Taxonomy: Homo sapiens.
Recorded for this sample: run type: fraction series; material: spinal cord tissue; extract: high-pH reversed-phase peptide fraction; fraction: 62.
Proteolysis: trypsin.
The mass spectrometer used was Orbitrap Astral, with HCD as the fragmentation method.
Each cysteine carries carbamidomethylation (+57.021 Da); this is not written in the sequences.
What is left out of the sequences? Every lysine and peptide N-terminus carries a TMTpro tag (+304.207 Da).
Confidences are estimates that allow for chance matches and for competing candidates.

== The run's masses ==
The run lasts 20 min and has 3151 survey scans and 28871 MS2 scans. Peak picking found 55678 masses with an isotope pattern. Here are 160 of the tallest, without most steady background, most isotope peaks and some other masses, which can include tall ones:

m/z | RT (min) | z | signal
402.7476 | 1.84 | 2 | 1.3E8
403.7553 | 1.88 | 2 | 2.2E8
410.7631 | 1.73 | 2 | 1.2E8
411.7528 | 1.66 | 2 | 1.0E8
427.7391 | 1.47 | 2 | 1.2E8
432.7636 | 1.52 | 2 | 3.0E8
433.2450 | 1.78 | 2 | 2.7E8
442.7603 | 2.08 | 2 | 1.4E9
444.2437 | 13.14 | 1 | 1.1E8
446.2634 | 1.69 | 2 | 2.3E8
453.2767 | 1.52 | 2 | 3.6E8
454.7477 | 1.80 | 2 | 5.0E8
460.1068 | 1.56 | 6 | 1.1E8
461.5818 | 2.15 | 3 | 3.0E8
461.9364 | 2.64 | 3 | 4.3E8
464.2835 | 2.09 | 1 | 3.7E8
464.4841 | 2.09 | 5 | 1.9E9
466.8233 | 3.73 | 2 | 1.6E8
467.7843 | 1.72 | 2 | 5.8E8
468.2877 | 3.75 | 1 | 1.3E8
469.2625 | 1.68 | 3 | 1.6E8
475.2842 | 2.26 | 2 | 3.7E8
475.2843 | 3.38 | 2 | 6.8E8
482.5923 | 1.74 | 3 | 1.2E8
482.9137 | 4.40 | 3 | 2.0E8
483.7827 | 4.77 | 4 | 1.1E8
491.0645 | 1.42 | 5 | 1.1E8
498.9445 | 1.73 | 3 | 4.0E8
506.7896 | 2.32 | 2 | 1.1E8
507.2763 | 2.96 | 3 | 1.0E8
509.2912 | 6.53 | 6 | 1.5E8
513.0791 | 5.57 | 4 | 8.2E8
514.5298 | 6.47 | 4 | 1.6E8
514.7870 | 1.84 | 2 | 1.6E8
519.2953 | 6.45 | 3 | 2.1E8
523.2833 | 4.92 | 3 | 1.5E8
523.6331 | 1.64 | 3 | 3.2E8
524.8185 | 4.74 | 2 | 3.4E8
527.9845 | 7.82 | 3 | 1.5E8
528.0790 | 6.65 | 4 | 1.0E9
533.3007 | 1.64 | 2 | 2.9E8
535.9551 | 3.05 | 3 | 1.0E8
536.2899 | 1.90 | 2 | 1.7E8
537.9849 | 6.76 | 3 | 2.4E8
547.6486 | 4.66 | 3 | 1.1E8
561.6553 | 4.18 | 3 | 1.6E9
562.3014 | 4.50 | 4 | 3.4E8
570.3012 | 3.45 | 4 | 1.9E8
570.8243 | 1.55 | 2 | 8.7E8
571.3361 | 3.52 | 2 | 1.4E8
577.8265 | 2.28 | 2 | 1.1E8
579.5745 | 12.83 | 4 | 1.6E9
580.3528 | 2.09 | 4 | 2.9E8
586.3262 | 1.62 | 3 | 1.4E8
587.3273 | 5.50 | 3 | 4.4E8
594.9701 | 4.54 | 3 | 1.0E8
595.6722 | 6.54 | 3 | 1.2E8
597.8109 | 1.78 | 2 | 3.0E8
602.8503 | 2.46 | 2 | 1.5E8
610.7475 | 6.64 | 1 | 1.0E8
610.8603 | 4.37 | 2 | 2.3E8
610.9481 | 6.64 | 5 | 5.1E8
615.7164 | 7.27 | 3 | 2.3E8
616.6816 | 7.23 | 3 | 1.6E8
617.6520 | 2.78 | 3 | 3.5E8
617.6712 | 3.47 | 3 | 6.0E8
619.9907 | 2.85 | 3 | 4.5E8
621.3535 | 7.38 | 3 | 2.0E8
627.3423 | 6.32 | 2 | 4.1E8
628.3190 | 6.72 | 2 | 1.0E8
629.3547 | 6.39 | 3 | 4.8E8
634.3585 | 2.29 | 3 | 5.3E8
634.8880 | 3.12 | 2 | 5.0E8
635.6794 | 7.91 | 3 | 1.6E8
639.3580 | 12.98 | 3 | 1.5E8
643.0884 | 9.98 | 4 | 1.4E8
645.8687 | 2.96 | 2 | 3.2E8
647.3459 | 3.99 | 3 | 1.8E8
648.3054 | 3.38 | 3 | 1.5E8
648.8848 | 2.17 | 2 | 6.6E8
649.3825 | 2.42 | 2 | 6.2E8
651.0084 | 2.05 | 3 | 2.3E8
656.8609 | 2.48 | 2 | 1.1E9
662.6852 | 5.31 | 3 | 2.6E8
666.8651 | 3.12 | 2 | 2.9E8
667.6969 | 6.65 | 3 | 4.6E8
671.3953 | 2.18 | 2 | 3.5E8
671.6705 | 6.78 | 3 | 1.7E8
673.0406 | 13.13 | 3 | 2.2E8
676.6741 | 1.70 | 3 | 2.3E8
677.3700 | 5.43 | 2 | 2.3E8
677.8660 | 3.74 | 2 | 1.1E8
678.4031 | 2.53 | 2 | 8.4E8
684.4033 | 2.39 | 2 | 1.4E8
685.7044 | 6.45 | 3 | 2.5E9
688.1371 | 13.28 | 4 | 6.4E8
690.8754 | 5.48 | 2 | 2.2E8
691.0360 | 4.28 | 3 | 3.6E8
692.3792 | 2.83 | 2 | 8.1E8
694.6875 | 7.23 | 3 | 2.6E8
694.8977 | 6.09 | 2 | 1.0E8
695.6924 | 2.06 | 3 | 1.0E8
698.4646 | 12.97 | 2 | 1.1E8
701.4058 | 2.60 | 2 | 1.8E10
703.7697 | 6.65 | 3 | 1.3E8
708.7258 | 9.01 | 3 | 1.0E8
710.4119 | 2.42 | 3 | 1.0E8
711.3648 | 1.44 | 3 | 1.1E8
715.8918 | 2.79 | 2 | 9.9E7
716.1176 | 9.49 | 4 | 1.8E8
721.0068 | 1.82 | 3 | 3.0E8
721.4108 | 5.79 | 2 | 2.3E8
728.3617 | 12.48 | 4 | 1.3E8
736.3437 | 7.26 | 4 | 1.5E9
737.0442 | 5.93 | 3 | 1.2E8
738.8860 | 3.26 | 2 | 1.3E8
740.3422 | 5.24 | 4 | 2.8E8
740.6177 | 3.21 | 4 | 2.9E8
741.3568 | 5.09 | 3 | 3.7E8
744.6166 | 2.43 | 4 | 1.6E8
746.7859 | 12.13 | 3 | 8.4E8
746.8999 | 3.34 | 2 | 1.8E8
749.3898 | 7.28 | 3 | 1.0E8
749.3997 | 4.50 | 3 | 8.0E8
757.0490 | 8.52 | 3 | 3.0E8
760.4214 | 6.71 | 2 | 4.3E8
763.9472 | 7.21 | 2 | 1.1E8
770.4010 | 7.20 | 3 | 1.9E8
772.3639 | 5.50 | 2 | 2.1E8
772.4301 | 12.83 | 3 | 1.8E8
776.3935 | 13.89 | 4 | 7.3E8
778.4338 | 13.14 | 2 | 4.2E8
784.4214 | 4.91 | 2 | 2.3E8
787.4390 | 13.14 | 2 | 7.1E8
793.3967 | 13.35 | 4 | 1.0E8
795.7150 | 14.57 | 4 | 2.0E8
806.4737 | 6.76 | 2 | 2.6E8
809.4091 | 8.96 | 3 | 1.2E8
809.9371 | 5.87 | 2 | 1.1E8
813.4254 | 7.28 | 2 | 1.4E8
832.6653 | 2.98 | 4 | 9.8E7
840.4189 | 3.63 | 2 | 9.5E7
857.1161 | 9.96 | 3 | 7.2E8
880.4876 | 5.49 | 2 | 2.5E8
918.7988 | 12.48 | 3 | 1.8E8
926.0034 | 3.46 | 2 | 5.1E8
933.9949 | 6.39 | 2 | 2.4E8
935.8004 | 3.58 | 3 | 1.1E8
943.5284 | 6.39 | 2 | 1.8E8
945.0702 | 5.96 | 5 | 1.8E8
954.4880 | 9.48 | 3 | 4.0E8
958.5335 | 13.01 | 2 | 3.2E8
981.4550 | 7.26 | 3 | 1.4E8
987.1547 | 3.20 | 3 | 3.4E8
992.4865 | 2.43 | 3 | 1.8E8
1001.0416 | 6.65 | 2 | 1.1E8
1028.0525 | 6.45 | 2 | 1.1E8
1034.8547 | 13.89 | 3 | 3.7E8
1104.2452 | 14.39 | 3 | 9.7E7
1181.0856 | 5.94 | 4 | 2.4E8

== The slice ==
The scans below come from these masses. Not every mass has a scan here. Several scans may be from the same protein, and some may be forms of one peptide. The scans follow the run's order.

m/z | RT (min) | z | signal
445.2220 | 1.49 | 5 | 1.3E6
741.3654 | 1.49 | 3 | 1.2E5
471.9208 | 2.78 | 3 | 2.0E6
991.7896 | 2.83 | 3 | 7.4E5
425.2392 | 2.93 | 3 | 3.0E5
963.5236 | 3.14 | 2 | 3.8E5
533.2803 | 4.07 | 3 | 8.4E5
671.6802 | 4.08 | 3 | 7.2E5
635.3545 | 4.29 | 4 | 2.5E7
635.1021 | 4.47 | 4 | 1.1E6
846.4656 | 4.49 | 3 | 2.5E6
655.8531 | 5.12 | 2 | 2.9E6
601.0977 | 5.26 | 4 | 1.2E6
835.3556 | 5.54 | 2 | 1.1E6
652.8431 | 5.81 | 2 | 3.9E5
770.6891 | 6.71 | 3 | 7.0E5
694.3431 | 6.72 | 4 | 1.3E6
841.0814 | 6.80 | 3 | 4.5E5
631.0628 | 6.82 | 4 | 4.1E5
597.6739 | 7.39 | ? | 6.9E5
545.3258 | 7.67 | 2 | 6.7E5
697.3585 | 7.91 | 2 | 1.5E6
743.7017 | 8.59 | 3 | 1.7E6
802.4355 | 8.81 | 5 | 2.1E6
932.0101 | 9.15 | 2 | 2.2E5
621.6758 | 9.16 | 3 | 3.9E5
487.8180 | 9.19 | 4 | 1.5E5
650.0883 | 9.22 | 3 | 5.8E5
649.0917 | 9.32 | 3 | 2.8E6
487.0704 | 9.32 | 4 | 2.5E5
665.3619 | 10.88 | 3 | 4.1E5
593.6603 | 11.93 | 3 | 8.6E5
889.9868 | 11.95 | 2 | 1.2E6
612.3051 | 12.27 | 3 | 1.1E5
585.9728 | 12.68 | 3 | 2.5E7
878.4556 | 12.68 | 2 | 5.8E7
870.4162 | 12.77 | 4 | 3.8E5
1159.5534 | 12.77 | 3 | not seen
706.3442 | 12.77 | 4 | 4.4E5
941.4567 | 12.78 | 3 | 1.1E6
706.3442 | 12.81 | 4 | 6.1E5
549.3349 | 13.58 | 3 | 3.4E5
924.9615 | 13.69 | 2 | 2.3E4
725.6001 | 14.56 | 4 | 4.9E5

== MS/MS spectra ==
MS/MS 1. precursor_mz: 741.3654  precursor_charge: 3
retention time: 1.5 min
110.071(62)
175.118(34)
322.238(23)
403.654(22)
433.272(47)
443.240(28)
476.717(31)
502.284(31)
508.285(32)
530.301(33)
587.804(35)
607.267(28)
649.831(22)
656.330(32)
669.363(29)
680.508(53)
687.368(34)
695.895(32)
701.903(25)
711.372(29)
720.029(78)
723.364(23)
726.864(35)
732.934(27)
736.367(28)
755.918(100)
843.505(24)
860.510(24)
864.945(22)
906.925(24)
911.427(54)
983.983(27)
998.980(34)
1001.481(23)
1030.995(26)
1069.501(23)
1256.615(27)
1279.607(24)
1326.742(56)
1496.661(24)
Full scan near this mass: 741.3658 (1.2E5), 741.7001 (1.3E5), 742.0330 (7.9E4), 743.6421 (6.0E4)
Sequences that fit: {"QLVMNHM(ox)HHEDQQVR": "low", "QLVM(ox)NHMHHEDQQVR": "low"}
Too few site-determining ions to place the modification firmly.
Peak assignments for the first candidate:
110.071,imm. H
175.118,y(1)
433.272,b(1)
530.301,y(4)
587.804,b(7)^2+
656.330,b(8)^2+
720.029,p-CH4SO^3+
911.427,y(7)

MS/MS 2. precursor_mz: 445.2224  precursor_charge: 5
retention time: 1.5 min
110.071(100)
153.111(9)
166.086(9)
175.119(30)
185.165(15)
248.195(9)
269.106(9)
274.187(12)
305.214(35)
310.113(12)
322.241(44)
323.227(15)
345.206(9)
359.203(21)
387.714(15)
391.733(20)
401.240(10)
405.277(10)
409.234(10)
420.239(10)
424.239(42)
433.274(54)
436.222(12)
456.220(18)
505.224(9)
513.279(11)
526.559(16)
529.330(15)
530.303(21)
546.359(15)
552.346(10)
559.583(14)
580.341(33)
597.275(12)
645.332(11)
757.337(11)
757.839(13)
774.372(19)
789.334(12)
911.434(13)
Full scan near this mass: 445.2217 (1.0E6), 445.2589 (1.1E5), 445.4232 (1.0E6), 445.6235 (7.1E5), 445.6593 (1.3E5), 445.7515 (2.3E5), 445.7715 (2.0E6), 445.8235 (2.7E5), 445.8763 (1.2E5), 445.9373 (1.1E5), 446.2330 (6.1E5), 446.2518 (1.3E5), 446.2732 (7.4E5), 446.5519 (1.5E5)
Sequences that fit: {"QLVM(ox)NHMHHEDQQVR": "medium", "QLVMNHM(ox)HHEDQQVR": "very low"}
Too few site-determining ions to place the modification firmly.
Peak assignments for the first candidate:
110.071,imm. H
175.119,y(1)
269.106,int(HM)
274.187,y(2)
305.214,whole tag
405.277,a(1)
433.274,b(1)
456.220,y(7)^2+
513.279,y(4)-NH3
526.559,y(12)^3+
529.330,b(2)-NH3
530.303,y(4)
546.359,b(2)
559.583,y(13)^3+
597.275,y(14)^3+
645.332,y(5)
757.337,y(6)-NH3
774.372,y(6)
789.334,y(12)^2+
911.434,y(7)

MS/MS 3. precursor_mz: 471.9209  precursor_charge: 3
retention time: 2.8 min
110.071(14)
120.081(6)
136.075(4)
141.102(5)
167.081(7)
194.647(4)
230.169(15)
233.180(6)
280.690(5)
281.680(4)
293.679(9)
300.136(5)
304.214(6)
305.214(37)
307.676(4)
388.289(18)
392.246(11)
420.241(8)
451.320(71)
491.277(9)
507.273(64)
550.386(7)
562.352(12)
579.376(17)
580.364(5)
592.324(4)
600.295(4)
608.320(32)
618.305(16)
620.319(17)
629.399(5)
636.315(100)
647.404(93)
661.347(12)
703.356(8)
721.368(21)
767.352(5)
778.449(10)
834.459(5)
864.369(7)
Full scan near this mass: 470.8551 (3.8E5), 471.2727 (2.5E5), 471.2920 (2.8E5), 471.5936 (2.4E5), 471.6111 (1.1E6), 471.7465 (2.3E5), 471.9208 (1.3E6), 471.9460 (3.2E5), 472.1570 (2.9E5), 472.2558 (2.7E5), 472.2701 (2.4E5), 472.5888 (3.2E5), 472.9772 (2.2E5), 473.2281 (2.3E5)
Sequences that fit: {"SDEMN(-nh3)VK": "fairly high"}
Peak assignments:
305.214,whole tag
392.246,b(1)
451.320,y(1)
507.273,b(2)
550.386,y(2)
608.320,a(3)
618.305,b(3)-H2O
636.315,b(3)
647.404,y(3)
767.352,b(4)
778.449,y(4)
864.369,b(5)

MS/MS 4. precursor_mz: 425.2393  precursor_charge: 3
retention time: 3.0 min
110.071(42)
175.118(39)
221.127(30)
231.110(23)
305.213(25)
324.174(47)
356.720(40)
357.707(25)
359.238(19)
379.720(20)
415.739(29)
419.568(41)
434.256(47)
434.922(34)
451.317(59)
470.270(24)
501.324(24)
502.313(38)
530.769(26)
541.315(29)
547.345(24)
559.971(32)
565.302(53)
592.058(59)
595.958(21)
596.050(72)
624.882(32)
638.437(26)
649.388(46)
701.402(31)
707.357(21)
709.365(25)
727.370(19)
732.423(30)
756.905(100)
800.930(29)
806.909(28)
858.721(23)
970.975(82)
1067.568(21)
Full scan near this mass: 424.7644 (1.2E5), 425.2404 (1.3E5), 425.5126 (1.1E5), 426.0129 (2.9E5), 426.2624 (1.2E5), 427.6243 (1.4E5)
Sequences that fit: none found

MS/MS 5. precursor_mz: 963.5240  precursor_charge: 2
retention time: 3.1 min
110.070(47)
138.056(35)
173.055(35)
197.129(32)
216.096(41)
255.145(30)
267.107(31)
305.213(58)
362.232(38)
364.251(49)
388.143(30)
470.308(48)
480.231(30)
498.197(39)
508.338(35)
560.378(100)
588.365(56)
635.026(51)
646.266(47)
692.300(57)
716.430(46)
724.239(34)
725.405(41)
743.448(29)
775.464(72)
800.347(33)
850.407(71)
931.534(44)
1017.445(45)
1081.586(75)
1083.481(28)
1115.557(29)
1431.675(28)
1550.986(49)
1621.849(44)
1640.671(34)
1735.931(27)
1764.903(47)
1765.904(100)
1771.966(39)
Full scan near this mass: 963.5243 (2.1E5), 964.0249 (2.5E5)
Sequences that fit: {"SPVQENSSDLNK": "fairly high"}
Peak assignments:
305.213,whole tag
364.251,a(1)
560.378,a(3)
588.365,b(3)
716.430,b(4)
775.464,y(4)-H2O
1081.586,y(7)
1115.557,b(8)-H2O

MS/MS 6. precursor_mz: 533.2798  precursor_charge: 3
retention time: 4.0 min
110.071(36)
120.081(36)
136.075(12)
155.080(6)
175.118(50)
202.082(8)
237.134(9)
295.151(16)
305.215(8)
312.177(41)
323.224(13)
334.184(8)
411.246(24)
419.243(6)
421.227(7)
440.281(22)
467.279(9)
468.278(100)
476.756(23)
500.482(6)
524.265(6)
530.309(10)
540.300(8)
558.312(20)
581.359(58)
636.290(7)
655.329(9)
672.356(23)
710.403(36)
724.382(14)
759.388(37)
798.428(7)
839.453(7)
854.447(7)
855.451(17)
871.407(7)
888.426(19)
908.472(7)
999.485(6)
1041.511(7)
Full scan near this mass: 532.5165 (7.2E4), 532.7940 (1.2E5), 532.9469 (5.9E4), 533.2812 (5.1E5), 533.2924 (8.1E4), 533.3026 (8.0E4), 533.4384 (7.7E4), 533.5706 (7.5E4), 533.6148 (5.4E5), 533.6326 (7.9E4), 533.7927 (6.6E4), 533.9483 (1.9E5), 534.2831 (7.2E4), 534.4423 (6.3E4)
Sequences that fit: {"YLEESNFVHR": "high"}
Peak assignments:
110.071,imm. H
120.081,imm. F
136.075,imm. Y
175.118,y(1)
202.082,int(SN)
237.134,int(VH)
295.151,y(2)-NH3
305.215,whole tag
312.177,y(2)
411.246,y(3)
440.281,a(1)
468.278,b(1)
540.300,y(4)-H2O
558.312,y(4)
581.359,b(2)
655.329,y(5)-NH3
672.356,y(5)
710.403,b(3)
759.388,y(6)
839.453,b(4)
871.407,y(7)-NH3
888.426,y(7)
908.472,b(5)-H2O

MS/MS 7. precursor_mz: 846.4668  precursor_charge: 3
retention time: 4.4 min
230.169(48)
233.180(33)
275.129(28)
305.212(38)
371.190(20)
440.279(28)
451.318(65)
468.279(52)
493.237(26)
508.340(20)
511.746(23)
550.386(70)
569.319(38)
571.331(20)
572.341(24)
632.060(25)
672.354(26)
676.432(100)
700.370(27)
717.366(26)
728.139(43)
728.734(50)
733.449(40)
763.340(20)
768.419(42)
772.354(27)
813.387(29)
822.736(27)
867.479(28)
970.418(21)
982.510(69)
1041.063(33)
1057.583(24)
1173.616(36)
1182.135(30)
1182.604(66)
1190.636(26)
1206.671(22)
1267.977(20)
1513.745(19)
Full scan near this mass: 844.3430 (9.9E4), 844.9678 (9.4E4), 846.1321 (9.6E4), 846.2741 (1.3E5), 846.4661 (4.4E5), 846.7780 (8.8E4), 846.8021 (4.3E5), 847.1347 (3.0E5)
Sequences that fit: {"YTAQVDAEEKEDVK": "high"}
Peak assignments:
305.212,whole tag
440.279,a(1)
451.318,y(1)
468.279,b(1)
550.386,y(2)
569.319,b(2)
768.419,b(4)
867.479,b(5)
982.510,b(6)
1182.604,b(8)

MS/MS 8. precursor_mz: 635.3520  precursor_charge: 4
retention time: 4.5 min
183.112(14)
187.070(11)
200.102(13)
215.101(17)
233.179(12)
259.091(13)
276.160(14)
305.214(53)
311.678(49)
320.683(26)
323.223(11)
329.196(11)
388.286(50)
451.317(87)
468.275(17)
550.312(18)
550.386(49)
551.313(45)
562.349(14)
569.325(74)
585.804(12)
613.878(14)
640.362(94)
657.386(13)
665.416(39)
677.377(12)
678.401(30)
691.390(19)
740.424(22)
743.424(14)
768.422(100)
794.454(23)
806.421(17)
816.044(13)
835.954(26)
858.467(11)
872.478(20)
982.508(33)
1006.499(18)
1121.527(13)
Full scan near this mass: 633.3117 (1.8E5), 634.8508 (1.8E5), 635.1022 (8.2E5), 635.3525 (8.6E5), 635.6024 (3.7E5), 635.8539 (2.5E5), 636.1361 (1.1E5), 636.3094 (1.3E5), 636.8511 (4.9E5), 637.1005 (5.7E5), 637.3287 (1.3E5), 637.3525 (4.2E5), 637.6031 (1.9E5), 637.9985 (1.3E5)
Sequences that fit: {"YTAQVDAEEKEDVK with an M+1 precursor": "high"}
Peak assignments:
187.070,int(DA)
200.102,int(AQ)
215.101,int(VD)
259.091,int(EE)
305.214,whole tag
451.317,y(1)
468.275,b(1)
550.386,y(2)
551.313,b(2)-H2O
562.349,int(EK)
569.325,b(2)
613.878,y(5)^2+
640.362,b(3)
665.416,y(3)
677.377,int(KED)
678.401,y(6)^2+
691.390,int(EEK)
740.424,a(4)
768.422,b(4)
794.454,y(4)
806.421,int(EKED)
835.954,y(9)^2+
872.478,b(10)^2+
982.508,b(6)

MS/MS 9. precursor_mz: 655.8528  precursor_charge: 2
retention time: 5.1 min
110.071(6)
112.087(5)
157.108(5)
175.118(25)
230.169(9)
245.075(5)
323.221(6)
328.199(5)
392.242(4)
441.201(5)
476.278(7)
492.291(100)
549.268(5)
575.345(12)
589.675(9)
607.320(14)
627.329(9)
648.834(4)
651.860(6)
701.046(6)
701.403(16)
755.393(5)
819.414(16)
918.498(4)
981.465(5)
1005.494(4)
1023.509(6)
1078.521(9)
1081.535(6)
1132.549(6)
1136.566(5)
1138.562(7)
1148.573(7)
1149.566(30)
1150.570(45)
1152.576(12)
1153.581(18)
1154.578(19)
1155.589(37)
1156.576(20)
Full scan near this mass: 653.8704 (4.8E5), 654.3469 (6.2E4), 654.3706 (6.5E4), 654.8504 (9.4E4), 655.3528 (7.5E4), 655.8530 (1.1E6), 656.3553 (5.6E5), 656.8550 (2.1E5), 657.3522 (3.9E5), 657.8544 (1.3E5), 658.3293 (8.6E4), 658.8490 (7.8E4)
Sequences that fit: {"GNVEDFGLR": "high"}
Peak assignments:
112.087,imm. R-NH3
157.108,y(1)-H2O
175.118,y(1)
328.199,y(3)-NH3
476.278,b(2)
492.291,y(4)
575.345,b(3)
607.320,y(5)
819.414,b(5)
1005.494,b(7)-H2O
1023.509,b(7)

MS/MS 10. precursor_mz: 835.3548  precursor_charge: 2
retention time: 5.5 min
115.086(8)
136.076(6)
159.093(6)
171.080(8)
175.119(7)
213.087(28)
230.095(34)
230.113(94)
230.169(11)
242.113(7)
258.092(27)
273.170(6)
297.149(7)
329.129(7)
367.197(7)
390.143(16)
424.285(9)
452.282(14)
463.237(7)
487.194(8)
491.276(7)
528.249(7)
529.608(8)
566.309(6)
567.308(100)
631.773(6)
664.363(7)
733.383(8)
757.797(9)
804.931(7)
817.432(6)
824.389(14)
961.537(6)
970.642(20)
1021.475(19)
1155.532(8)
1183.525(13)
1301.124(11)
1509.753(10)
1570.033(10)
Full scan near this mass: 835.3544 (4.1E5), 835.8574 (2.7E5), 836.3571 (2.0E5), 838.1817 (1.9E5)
Sequences that fit: {"FDPCQCAPCPN": "high"}
Peak assignments:
213.087,y(2)-NH3
230.095,int(PC-CO)
230.113,y(2)
258.092,int(PC)
329.129,int(CAP)
390.143,y(3)
424.285,a(1)
452.282,b(1)
487.194,y(4)
567.308,b(2)
664.363,b(3)
824.389,b(4)
1183.525,b(7)

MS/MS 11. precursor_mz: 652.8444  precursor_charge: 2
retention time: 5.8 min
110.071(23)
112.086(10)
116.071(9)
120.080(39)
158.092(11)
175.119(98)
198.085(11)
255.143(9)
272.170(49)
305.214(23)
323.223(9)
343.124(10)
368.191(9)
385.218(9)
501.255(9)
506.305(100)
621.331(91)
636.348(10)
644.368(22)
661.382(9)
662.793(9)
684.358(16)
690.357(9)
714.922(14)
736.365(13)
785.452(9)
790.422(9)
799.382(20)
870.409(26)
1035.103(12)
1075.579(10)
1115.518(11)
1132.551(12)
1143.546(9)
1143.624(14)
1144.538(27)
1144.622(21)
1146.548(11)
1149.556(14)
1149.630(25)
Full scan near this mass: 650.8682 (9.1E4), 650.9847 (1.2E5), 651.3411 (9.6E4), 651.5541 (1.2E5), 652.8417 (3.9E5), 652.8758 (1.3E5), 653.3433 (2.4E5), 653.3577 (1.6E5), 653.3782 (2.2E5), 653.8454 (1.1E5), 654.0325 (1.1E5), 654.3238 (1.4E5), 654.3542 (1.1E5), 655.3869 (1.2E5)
Sequences that fit: {"TYN(deam)DALFR": "fairly high"}
Peak assignments:
112.086,imm. R-NH3
120.080,imm. F
158.092,y(1)-NH3
175.119,y(1)
305.214,whole tag
506.305,y(4)
621.331,y(5)
684.358,b(3)
736.365,y(6)
799.382,b(4)
870.409,b(5)

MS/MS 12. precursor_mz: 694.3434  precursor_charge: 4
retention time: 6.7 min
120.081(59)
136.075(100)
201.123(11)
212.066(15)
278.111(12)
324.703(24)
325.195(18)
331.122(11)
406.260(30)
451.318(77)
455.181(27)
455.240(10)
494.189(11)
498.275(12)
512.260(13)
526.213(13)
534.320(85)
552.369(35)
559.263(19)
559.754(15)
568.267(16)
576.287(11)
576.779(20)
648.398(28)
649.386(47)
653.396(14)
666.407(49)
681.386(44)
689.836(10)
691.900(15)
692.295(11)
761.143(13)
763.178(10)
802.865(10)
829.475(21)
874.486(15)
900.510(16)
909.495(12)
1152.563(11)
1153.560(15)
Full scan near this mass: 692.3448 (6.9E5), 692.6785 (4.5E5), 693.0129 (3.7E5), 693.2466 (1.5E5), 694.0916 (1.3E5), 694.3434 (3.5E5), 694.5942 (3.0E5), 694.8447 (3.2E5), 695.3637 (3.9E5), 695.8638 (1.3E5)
Sequences that fit: {"TQFNNNEYSQDLDAYNTK with an M+1 precursor": "high"}
Peak assignments:
120.081,imm. F
136.075,imm. Y
278.111,int(YN)
324.703,y(3)-H2O^2+
325.195,y(3)-NH3^2+
331.122,int(SQD)
406.260,b(1)
451.318,y(1)
494.189,int(NEYS)
534.320,b(2)
552.369,y(2)
648.398,y(3)-H2O
649.386,y(3)-NH3
653.396,a(3)
666.407,y(3)
681.386,b(3)
689.836,p-NH3^4+
829.475,y(4)
900.510,y(5)
1152.563,b(7)
1153.560,b(7) iso1

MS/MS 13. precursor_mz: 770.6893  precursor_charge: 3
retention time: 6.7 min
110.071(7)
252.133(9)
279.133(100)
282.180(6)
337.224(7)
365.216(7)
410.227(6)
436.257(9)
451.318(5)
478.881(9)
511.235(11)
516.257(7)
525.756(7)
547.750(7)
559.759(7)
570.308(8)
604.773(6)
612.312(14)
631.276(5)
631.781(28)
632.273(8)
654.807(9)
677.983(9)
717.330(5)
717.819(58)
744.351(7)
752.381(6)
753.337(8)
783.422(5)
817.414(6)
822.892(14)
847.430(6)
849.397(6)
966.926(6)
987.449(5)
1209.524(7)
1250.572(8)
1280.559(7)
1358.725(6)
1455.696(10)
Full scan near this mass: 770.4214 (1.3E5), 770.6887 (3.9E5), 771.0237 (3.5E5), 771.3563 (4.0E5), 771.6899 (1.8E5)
Sequences that fit: {"NQYHDCSAPGPLACGVPY": "fairly high"}
Peak assignments:
110.071,imm. H
252.133,int(PGP)
279.133,y(2)
282.180,int(PLA)
365.216,int(PGPL)
631.276,y(17)^3+
631.781,b(8)-H2O^2+
632.273,b(8)-NH3^2+
717.819,b(10)^2+
822.892,b(12)^2+
847.430,b(4)
849.397,b(13)-H2O^2+
966.926,b(15)^2+
1209.524,b(7)
1280.559,b(8)

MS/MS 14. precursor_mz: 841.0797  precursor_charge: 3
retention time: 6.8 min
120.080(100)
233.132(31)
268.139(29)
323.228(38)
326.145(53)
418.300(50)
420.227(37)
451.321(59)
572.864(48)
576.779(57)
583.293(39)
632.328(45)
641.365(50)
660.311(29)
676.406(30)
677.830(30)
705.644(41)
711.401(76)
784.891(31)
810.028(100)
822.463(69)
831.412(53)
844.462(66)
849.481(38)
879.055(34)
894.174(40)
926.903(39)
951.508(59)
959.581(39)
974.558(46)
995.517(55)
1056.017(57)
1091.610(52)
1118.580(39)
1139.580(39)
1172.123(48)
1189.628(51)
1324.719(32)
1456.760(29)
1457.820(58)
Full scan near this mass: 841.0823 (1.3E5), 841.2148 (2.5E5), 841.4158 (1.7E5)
Sequences that fit: {"IAFDAESEPNNSSGSMEK": "fairly high"}
Peak assignments:
120.080,imm. F
326.145,int(PNN)
418.300,b(1)
451.321,y(1)
677.830,y(10)^2+
711.401,y(3)
822.463,b(5)
951.508,b(6)

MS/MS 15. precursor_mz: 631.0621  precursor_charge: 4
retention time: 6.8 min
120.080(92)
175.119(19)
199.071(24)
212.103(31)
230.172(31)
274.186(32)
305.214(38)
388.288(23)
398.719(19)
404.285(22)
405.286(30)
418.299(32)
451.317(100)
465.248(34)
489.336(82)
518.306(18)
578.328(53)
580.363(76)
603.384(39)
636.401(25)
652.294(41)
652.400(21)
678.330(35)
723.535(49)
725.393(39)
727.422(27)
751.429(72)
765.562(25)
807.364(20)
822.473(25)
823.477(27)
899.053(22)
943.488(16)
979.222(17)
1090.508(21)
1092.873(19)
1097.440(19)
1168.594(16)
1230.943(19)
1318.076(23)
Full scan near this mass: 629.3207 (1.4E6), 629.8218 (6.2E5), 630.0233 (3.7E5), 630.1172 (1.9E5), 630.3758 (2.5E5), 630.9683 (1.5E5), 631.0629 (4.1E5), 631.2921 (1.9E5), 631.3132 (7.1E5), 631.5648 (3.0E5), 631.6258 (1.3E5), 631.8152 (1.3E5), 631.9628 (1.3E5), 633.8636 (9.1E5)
Same neutral mass as scan 14, at another charge and at about the same time. Shared peaks include that scan's b(1), b(5) and y(1).
Sequences that fit: {"IAFDAESEPNNSSGSMEK": "fairly high"}
Peak assignments:
120.080,imm. F
305.214,whole tag
418.299,b(1)
451.317,y(1)
489.336,b(2)
580.363,y(2)
636.401,b(3)
751.429,b(4)
822.473,b(5)

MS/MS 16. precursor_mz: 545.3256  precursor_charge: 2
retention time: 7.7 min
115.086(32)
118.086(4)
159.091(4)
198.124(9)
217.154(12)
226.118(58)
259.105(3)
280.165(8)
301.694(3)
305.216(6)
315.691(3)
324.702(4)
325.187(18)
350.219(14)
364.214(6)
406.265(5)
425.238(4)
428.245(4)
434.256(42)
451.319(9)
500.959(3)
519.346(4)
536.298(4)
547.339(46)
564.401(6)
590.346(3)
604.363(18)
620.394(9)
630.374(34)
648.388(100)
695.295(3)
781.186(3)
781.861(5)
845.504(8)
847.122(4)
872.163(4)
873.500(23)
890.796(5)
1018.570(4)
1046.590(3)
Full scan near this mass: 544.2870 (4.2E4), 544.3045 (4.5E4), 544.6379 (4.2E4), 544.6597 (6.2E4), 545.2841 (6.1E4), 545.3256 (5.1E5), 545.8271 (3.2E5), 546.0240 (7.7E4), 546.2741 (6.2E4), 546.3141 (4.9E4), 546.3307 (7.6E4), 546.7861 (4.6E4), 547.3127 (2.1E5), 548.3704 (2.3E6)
Sequences that fit: {"ELTPQVV": "fairly high"}
Peak assignments:
118.086,y(1)
198.124,int(PQ-CO)
217.154,y(2)
226.118,int(PQ)
305.216,whole tag
325.187,int(PQV)
406.265,a(1)
425.238,y(4)-NH3
434.256,b(1)
519.346,a(2)
547.339,b(2)
620.394,a(3)
630.374,b(3)-H2O
648.388,b(3)
845.504,a(5)
873.500,b(5)

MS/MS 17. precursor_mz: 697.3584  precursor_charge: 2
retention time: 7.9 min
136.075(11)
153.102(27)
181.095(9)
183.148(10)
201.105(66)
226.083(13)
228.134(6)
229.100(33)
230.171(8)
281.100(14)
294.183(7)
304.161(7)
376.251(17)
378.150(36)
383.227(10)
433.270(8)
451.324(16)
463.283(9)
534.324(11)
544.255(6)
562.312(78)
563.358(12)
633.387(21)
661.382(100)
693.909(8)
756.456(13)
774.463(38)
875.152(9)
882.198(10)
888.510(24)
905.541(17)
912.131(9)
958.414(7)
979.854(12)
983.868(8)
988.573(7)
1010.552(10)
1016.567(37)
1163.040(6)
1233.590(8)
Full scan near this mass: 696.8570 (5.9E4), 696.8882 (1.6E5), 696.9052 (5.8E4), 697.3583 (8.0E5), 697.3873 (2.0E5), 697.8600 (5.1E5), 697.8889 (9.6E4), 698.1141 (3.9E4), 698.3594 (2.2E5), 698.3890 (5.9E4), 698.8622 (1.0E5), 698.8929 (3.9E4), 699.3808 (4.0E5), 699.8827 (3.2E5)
Sequences that fit: {"AGEVINQPMM": "high"}
Peak assignments:
201.105,int(PM-CO)
228.134,int(IN)
229.100,int(PM)
281.100,y(2)
376.251,b(1)
378.150,y(3)
433.270,b(2)
534.324,a(3)
562.312,b(3)
633.387,a(4)
661.382,b(4)
756.456,b(5)-H2O
774.463,b(5)
888.510,b(6)
988.573,a(7)
1016.567,b(7)

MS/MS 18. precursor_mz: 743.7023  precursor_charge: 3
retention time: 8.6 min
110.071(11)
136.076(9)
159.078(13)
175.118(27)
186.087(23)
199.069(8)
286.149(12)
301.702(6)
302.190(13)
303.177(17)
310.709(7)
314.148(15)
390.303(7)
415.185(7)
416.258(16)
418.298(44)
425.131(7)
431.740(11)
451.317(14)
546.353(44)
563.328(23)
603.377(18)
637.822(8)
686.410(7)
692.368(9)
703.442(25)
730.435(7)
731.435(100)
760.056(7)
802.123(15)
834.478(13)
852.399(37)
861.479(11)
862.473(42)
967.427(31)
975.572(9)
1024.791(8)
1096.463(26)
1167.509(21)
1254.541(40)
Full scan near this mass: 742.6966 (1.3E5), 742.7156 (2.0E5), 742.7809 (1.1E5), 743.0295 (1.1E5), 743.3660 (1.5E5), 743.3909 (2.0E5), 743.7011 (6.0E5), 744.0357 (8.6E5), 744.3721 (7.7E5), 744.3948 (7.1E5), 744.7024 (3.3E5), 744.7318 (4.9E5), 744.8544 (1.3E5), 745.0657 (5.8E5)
Sequences that fit: {"LQGQMISAEDCEFIQR": "high"}
Peak assignments:
175.118,y(1)
186.087,int(QG)
286.149,y(2)-NH3
303.177,y(2)
390.303,a(1)
416.258,y(3)
418.298,b(1)
546.353,b(2)
563.328,y(4)
603.377,b(3)
692.368,y(5)
703.442,a(4)
731.435,b(4)
834.478,a(5)
852.399,y(6)
862.473,b(5)
967.427,y(7)
975.572,b(6)
1096.463,y(8)
1167.509,y(9)
1254.541,y(10)

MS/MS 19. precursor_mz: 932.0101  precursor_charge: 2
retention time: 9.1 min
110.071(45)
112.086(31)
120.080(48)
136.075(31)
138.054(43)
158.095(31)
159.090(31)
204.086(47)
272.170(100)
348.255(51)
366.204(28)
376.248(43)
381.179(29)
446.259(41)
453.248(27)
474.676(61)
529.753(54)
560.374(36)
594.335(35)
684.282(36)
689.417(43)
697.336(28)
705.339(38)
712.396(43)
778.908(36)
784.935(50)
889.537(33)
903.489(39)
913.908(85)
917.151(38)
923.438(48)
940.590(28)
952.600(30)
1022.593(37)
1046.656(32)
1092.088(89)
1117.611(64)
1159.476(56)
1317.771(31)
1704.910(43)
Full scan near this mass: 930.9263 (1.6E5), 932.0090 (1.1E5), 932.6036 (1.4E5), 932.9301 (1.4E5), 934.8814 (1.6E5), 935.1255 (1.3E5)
Sequences that fit: {"AALEYVAEPTLEPR": "fairly high"}
Peak assignments:
112.086,imm. R-NH3
136.075,imm. Y
158.095,y(1)-NH3
272.170,y(2)
348.255,a(1)
376.248,b(1)
560.374,b(3)
689.417,b(4)
712.396,y(6)
1022.593,b(7)

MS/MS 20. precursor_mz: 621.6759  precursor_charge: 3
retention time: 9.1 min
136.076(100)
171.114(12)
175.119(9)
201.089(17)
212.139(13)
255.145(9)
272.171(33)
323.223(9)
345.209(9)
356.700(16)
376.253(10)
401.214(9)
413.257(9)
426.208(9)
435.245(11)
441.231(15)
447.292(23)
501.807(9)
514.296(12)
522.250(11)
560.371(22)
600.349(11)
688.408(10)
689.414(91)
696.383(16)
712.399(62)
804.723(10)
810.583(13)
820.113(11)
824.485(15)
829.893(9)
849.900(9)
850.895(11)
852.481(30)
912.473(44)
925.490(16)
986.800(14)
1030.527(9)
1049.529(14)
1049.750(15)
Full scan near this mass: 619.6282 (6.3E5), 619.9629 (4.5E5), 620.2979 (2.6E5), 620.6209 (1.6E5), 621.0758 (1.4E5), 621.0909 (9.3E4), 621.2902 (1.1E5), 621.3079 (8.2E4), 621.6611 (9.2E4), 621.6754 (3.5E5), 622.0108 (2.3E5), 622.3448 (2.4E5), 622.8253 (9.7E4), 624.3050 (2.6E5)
Same neutral mass as scan 19, at another charge and at about the same time. Recurring here: scan 19's b(1), b(3), b(4), y(2) and y(6).
Sequences that fit: {"AALEYVAEPTLEPR": "high"}
Peak assignments:
136.076,imm. Y
171.114,int(VA)
175.119,y(1)
201.089,int(AE)
255.145,y(2)-NH3
272.171,y(2)
356.700,y(6)^2+
376.253,b(1)
401.214,y(3)
441.231,int(EPTL)
447.292,b(2)
514.296,y(4)
560.371,b(3)
689.414,b(4)
712.399,y(6)
824.485,a(5)
852.481,b(5)
912.473,y(8)

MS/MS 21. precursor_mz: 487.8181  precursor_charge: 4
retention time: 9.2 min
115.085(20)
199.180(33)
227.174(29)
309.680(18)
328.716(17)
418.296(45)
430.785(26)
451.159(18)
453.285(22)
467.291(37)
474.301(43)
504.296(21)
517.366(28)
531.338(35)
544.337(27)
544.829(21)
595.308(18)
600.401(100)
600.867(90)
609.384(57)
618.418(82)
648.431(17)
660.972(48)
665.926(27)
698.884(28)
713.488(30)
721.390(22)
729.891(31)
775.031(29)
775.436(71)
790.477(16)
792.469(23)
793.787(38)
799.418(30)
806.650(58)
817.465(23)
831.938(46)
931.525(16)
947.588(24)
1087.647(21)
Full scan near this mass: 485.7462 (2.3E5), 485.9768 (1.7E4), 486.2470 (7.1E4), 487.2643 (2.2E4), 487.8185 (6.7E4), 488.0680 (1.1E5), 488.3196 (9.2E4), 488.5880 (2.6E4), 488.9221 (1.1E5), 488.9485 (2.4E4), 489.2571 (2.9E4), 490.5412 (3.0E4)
Sequences that fit: {"LVTIIR(cit)SGVKPR": "fairly high"}
Peak assignments:
199.180,int(II-CO)
227.174,int(II)
418.296,b(1)
430.785,y(5)^2+
474.301,y(6)^2+
517.366,b(2)
600.401,b(3)-H2O
600.867,y(8)-NH3^2+
609.384,y(8)^2+
618.418,b(3)
665.926,y(9)^2+
713.488,b(4)-H2O
947.588,y(6)
1087.647,y(7)-NH3

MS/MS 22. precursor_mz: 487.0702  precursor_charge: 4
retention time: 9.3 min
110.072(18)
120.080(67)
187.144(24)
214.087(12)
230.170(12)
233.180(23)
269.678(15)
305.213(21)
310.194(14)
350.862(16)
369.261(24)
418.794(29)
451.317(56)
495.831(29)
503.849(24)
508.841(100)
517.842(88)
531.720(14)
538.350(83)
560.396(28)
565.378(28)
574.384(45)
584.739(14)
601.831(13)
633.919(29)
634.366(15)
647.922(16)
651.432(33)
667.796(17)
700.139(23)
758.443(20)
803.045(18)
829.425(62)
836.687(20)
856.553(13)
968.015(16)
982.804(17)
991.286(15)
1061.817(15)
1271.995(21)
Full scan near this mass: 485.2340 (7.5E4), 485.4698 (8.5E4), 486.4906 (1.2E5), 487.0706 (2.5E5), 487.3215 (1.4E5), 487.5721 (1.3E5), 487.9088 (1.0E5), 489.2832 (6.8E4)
Sequences that fit: {"KVPTIFLSK": "high"}
Peak assignments:
120.080,imm. F
269.678,y(2)^2+
305.213,whole tag
369.261,b(1)^2+
418.794,b(2)^2+
451.317,y(1)
508.841,b(4)-H2O^2+
517.842,b(4)^2+
538.350,y(2)
565.378,b(5)-H2O^2+
574.384,b(5)^2+
647.922,b(6)^2+
651.432,y(3)

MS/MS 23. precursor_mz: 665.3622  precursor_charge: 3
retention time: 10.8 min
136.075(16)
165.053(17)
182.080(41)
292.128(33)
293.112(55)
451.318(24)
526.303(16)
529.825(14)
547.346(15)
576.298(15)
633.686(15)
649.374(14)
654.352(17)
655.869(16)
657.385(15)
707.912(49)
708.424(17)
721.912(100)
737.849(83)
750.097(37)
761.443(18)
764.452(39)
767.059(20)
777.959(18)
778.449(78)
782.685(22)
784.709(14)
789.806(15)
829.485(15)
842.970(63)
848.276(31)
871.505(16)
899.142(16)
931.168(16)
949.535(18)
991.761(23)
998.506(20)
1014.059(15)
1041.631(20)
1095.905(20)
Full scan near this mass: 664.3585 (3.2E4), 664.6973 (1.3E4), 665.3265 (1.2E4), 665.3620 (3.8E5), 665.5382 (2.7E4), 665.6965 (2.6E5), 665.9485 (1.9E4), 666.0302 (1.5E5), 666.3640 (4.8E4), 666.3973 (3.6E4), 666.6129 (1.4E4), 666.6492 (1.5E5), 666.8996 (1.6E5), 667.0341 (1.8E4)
Sequences that fit: {"LELELRPTGEIEQY": "high"}
Peak assignments:
136.075,imm. Y
182.080,y(1)
292.128,y(2)-H2O
293.112,y(2)-NH3
529.825,b(6)^2+
657.385,b(9)^2+
721.912,b(10)^2+
778.449,b(11)^2+
842.970,b(12)^2+
1041.631,b(6)-NH3

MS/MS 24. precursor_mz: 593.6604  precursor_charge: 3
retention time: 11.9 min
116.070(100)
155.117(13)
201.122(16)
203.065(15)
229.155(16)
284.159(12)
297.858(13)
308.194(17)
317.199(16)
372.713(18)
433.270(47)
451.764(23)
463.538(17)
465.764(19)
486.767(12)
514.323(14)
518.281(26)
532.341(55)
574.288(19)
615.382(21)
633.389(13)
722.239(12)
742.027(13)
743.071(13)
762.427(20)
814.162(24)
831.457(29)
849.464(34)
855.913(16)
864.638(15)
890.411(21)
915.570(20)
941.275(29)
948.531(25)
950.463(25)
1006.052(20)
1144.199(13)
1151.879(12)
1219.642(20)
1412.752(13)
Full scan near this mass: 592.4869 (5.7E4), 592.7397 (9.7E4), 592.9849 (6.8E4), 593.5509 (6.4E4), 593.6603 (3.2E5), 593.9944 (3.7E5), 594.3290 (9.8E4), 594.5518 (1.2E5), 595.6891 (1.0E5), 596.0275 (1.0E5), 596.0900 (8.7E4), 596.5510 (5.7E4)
Sequences that fit: {"QVTESVSDSITVLP": "high"}
Peak assignments:
116.070,y(1)
201.122,int(VT)
203.065,int(SD)
229.155,y(2)
433.270,b(1)
532.341,b(2)
615.382,b(3)-H2O
633.389,b(3)
762.427,b(4)
849.464,b(5)
948.531,b(6)

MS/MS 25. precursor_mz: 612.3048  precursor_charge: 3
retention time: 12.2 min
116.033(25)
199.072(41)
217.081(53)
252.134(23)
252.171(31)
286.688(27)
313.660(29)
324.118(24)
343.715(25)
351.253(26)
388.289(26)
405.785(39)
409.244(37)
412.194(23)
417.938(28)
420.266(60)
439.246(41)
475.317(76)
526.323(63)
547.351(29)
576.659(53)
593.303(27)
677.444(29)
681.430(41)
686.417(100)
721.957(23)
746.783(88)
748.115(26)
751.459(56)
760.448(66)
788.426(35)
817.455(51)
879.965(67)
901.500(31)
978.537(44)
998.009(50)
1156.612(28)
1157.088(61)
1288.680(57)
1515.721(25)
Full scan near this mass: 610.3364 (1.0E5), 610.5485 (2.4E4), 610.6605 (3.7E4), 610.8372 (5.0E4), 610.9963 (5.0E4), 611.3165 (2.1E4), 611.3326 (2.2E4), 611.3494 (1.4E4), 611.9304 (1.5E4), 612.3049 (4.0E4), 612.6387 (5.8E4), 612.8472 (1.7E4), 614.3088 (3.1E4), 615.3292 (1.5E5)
Sequences that fit: no peptide assigned

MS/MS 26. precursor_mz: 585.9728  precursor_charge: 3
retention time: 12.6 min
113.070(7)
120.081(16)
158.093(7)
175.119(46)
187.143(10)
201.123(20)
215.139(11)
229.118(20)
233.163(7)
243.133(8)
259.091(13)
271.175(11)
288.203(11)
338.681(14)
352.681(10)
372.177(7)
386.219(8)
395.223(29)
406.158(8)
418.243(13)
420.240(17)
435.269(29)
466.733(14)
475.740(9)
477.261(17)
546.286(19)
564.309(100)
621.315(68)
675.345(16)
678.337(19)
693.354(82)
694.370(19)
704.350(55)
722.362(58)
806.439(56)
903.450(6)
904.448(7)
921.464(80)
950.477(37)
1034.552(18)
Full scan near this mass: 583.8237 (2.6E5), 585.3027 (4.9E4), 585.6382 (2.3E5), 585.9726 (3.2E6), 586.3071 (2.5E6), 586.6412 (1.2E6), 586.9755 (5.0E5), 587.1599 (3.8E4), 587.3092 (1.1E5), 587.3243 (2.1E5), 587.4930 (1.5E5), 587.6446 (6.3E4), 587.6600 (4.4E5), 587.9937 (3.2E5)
Sequences that fit: {"N(deam)GSGTLDLEEFLR": "high"}
Peak assignments:
120.081,imm. F
158.093,y(1)-NH3
175.119,y(1)
187.143,int(TL-CO)
201.123,int(LD-CO)
215.139,int(TL)
229.118,int(LD)
243.133,int(LE)
259.091,int(EE)
271.175,y(2)-NH3
288.203,y(2)
372.177,int(LEE)
406.158,int(EEF)
418.243,y(3)-NH3
420.240,b(1)
435.269,y(3)
477.261,b(2)
546.286,b(3)-H2O
564.309,y(4)
621.315,b(4)
675.345,y(5)-H2O
693.354,y(5)
694.370,a(5)
704.350,b(5)-H2O
722.362,b(5)
806.439,y(6)
903.450,y(7)-H2O
904.448,y(7)-H2O iso1
921.464,y(7)
950.477,b(7)
1034.552,y(8)

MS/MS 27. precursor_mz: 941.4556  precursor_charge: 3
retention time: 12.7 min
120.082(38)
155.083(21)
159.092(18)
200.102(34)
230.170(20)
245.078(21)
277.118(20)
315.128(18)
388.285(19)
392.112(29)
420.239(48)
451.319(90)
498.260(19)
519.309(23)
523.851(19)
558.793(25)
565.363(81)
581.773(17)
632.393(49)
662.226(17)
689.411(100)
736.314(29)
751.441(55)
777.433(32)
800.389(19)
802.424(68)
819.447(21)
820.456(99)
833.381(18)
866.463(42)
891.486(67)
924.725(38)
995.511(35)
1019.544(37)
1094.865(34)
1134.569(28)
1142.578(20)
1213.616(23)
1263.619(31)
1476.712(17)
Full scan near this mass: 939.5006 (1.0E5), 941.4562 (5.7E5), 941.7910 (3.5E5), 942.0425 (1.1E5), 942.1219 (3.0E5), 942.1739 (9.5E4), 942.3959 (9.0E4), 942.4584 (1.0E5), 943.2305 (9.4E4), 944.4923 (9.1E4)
Sequences that fit: {"DVLGMAQDEM(ox)AQAFEDWNK": "high"}
Peak assignments:
120.082,imm. F
159.092,imm. W
200.102,int(AQ)
245.078,int(DE)
277.118,int(FE)
315.128,int(AQD)
392.112,int(DEM(ox))
420.239,b(1)
451.319,y(1)
498.260,y(5)^2+
519.309,b(2)
565.363,y(2)
632.393,b(3)
689.411,b(4)
751.441,y(3)
820.456,b(5)
866.463,y(4)
891.486,b(6)
995.511,y(5)
1019.544,b(7)
1134.569,b(8)
1142.578,y(6)
1213.616,y(7)
1263.619,b(9)

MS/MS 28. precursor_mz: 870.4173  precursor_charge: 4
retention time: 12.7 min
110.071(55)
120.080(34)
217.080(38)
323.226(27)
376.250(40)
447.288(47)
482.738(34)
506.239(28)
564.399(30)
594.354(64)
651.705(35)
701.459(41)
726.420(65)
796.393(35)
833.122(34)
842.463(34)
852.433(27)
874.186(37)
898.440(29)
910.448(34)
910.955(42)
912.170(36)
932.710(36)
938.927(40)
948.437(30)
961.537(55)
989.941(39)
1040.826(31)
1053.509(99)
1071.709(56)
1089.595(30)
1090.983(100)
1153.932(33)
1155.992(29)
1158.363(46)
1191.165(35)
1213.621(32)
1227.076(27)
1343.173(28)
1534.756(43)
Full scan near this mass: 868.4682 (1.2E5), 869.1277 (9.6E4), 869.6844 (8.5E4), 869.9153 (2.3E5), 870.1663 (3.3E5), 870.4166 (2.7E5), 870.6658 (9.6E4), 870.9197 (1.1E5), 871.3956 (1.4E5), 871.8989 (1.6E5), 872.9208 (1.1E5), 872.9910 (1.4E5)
Sequences that fit: {"AAFSEDGALMDGGMDLNMEQGMAEHLK with an M+2 precursor": "fairly high"}
Peak assignments:
110.071,imm. H
120.080,imm. F
376.250,b(1)
447.288,b(2)
564.399,y(2)
594.354,b(3)
701.459,y(3)
796.393,y(11)^2+
910.448,y(13)^2+
910.955,y(13)^2+ iso1
1053.509,b(8)
1089.595,y(7)

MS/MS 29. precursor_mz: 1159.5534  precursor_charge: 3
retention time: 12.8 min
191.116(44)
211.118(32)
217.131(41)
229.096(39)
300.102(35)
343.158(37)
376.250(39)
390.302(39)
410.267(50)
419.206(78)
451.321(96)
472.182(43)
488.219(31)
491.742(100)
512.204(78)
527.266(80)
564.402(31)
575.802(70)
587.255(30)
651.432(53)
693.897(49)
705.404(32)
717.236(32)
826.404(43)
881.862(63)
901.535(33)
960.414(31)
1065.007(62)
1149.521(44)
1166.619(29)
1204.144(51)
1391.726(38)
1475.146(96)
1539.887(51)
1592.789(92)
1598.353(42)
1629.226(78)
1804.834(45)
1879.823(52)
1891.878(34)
Sequences that fit: {"AAFSEDGALMDGGMDLNMEQGMAEHLK": "low"}
Peak assignments:
376.250,b(1)
451.321,y(1)
564.402,y(2)
901.535,y(5)
1166.619,b(9)

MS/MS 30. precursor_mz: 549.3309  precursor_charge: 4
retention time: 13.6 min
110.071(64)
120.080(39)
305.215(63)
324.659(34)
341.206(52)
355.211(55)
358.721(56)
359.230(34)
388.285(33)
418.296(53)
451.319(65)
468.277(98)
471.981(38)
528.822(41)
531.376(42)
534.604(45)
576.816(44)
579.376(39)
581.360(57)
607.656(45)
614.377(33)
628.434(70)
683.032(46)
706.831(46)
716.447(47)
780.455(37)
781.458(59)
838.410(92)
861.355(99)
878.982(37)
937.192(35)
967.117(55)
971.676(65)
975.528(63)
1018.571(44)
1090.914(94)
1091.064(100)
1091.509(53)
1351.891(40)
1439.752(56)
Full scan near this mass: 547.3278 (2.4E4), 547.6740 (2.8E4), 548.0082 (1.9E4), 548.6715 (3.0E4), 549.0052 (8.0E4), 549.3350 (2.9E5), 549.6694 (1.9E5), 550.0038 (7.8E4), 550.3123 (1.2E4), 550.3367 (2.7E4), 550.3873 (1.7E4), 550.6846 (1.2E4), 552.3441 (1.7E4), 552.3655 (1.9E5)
Sequences that fit: {"YLQALLNAVSVHQK with an M+2 precursor": "fairly high"}
Peak assignments:
110.071,imm. H
305.215,whole tag
358.721,y(3)^2+
451.319,y(1)
468.277,b(1)
579.376,y(2)
581.360,b(2)
780.455,b(4)
781.458,b(4) iso1

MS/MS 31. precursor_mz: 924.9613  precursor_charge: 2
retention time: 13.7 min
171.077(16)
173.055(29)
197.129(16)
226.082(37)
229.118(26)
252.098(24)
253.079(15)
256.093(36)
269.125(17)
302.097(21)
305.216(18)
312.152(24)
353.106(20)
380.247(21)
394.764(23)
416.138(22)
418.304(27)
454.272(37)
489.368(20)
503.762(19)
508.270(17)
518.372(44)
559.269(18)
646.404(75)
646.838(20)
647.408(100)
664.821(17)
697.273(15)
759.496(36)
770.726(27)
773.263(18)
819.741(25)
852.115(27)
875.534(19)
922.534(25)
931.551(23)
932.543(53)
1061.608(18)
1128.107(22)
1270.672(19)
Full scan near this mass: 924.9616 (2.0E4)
Sequences that fit: unassigned

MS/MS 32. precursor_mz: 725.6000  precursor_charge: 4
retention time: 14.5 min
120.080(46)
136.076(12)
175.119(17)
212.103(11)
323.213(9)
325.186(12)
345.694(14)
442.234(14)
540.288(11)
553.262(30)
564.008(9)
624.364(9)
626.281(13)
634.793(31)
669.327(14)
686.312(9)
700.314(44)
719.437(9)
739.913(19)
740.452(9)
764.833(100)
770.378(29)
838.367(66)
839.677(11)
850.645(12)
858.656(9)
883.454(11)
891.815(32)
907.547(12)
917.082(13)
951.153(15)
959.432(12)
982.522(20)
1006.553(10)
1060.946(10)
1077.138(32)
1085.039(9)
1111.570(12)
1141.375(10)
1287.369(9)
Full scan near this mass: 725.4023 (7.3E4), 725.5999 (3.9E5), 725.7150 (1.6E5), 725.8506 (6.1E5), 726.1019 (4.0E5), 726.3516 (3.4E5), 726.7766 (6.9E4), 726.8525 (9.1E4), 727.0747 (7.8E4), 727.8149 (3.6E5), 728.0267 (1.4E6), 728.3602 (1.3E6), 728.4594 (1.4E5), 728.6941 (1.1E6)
Sequences that fit: {"NRN(deam)GDENYMEFLEVLTEHLDR": "fairly high", "N(deam)RNGDENYMEFLEVLTEHLDR": "very low"}
Too few site-determining ions to place the modification firmly.
Peak assignments for the first candidate:
120.080,imm. F
136.076,imm. Y
175.119,y(1)
345.694,b(3)^2+
442.234,y(7)^2+
540.288,y(4)
553.262,b(7)^2+
626.281,b(8)-NH3^2+
634.793,b(8)^2+
669.327,y(5)
700.314,b(9)^2+
764.833,b(10)^2+
770.378,y(6)
838.367,b(11)^2+
883.454,y(7)
959.432,b(13)^2+
982.522,y(8)
1111.570,y(9)

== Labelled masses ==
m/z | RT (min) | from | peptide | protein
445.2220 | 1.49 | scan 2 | QLVM(ox)NHMHHEDQQVR (site uncertain) | ATP6V1H
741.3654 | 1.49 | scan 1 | QLVMNHM(ox)HHEDQQVR (site uncertain) | ATP6V1H
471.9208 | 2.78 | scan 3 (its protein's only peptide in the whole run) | SDEMN(-nh3)VK | MYL6 (rests on one peptide)
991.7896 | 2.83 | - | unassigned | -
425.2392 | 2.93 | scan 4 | unassigned | -
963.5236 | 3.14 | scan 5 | SPVQENSSDLNK | CLDND1
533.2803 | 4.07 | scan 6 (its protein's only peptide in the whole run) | YLEESNFVHR | SYK (rests on one peptide)
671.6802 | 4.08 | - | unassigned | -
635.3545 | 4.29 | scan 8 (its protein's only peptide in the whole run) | YTAQVDAEEKEDVK with an M+1 precursor | ATP5PD (rests on one peptide)
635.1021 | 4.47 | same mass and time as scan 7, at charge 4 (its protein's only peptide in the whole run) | YTAQVDAEEKEDVK | ATP5PD (rests on one peptide)
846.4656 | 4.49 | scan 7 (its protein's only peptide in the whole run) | YTAQVDAEEKEDVK | ATP5PD (rests on one peptide)
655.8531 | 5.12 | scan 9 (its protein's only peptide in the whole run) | GNVEDFGLR | MIGA1 (rests on one peptide)
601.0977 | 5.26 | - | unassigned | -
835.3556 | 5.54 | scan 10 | FDPCQCAPCPN | C6
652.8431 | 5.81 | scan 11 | TYN(deam)DALFR | CLDND1
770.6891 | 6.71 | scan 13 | NQYHDCSAPGPLACGVPY | TSPAN15
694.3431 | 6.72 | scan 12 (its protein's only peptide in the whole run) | TQFNNNEYSQDLDAYNTK with an M+1 precursor | APOB (rests on one peptide)
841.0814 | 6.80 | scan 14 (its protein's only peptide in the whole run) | IAFDAESEPNNSSGSMEK | ELMO1 (rests on one peptide)
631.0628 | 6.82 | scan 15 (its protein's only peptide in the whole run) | IAFDAESEPNNSSGSMEK | ELMO1 (rests on one peptide)
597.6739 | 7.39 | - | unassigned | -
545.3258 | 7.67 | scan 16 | ELTPQVV | VCL
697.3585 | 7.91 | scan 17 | AGEVINQPMM | VCL
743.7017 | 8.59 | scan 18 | LQGQMISAEDCEFIQR | ATP6V1H
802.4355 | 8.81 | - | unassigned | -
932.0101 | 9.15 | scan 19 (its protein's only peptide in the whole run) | AALEYVAEPTLEPR | KNDC1 (rests on one peptide)
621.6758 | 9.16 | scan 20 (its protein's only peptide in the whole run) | AALEYVAEPTLEPR | KNDC1 (rests on one peptide)
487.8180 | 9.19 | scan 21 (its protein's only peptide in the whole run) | LVTIIR(cit)SGVKPR | DCLK1 (or a close relative) (rests on one peptide)
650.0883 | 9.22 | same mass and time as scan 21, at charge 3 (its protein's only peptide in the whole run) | LVTIIR(cit)SGVKPR | DCLK1 (or a close relative) (rests on one peptide)
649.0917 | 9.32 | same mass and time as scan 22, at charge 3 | KVPTIFLSK | PACS1
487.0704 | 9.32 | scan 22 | KVPTIFLSK | PACS1
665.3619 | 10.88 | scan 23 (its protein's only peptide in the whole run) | LELELRPTGEIEQY | APOB (rests on one peptide)
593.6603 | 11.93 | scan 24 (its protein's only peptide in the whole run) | QVTESVSDSITVLP | CUTA (rests on one peptide)
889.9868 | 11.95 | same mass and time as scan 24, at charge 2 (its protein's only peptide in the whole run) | QVTESVSDSITVLP | CUTA (rests on one peptide)
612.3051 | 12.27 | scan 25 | unassigned | -
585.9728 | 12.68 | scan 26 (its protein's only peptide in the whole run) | N(deam)GSGTLDLEEFLR | CAPS (rests on one peptide)
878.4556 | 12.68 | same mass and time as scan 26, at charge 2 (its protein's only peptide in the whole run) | N(deam)GSGTLDLEEFLR | CAPS (rests on one peptide)
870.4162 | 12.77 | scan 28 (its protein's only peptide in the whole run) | AAFSEDGALMDGGMDLNMEQGMAEHLK with an M+2 precursor | TMEM208 (rests on one peptide)
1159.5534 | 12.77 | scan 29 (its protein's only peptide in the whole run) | AAFSEDGALMDGGMDLNMEQGMAEHLK (uncertain) | TMEM208, if the peptide is right (rests on one peptide)
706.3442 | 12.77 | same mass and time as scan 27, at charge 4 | DVLGMAQDEM(ox)AQAFEDWNK | PGD
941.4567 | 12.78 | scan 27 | DVLGMAQDEM(ox)AQAFEDWNK | PGD
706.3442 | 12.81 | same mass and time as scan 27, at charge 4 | DVLGMAQDEM(ox)AQAFEDWNK | PGD
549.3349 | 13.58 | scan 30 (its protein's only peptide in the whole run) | YLQALLNAVSVHQK with an M+2 precursor | SBF2 (rests on one peptide)
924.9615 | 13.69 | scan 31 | unassigned | -
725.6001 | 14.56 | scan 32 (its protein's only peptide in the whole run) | NRN(deam)GDENYMEFLEVLTEHLDR (site uncertain) | SLC12A5 (rests on one peptide)

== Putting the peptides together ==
- Scans 1, 2 and 18: 2 peptides of V-type proton ATPase subunit H (ATP6V1H, Q9UI12). These scans cover residues 37-52 and 435-449 of its 483 residues.
- Scans 5 and 11: 2 peptides of Claudin domain-containing protein 1 (CLDND1, Q9NY35). These scans cover residues 37-48 and 63-70 of its 253 residues.
- Scans 12 and 23: 2 peptides of Apolipoprotein B-100 (APOB, P04114). These scans cover residues 1001-1014 and 1985-2002 of its 4563 residues.
- Scans 16 and 17: 2 peptides of Vinculin (VCL, P18206). These scans cover residues 670-676 and 890-899 of its 1134 residues.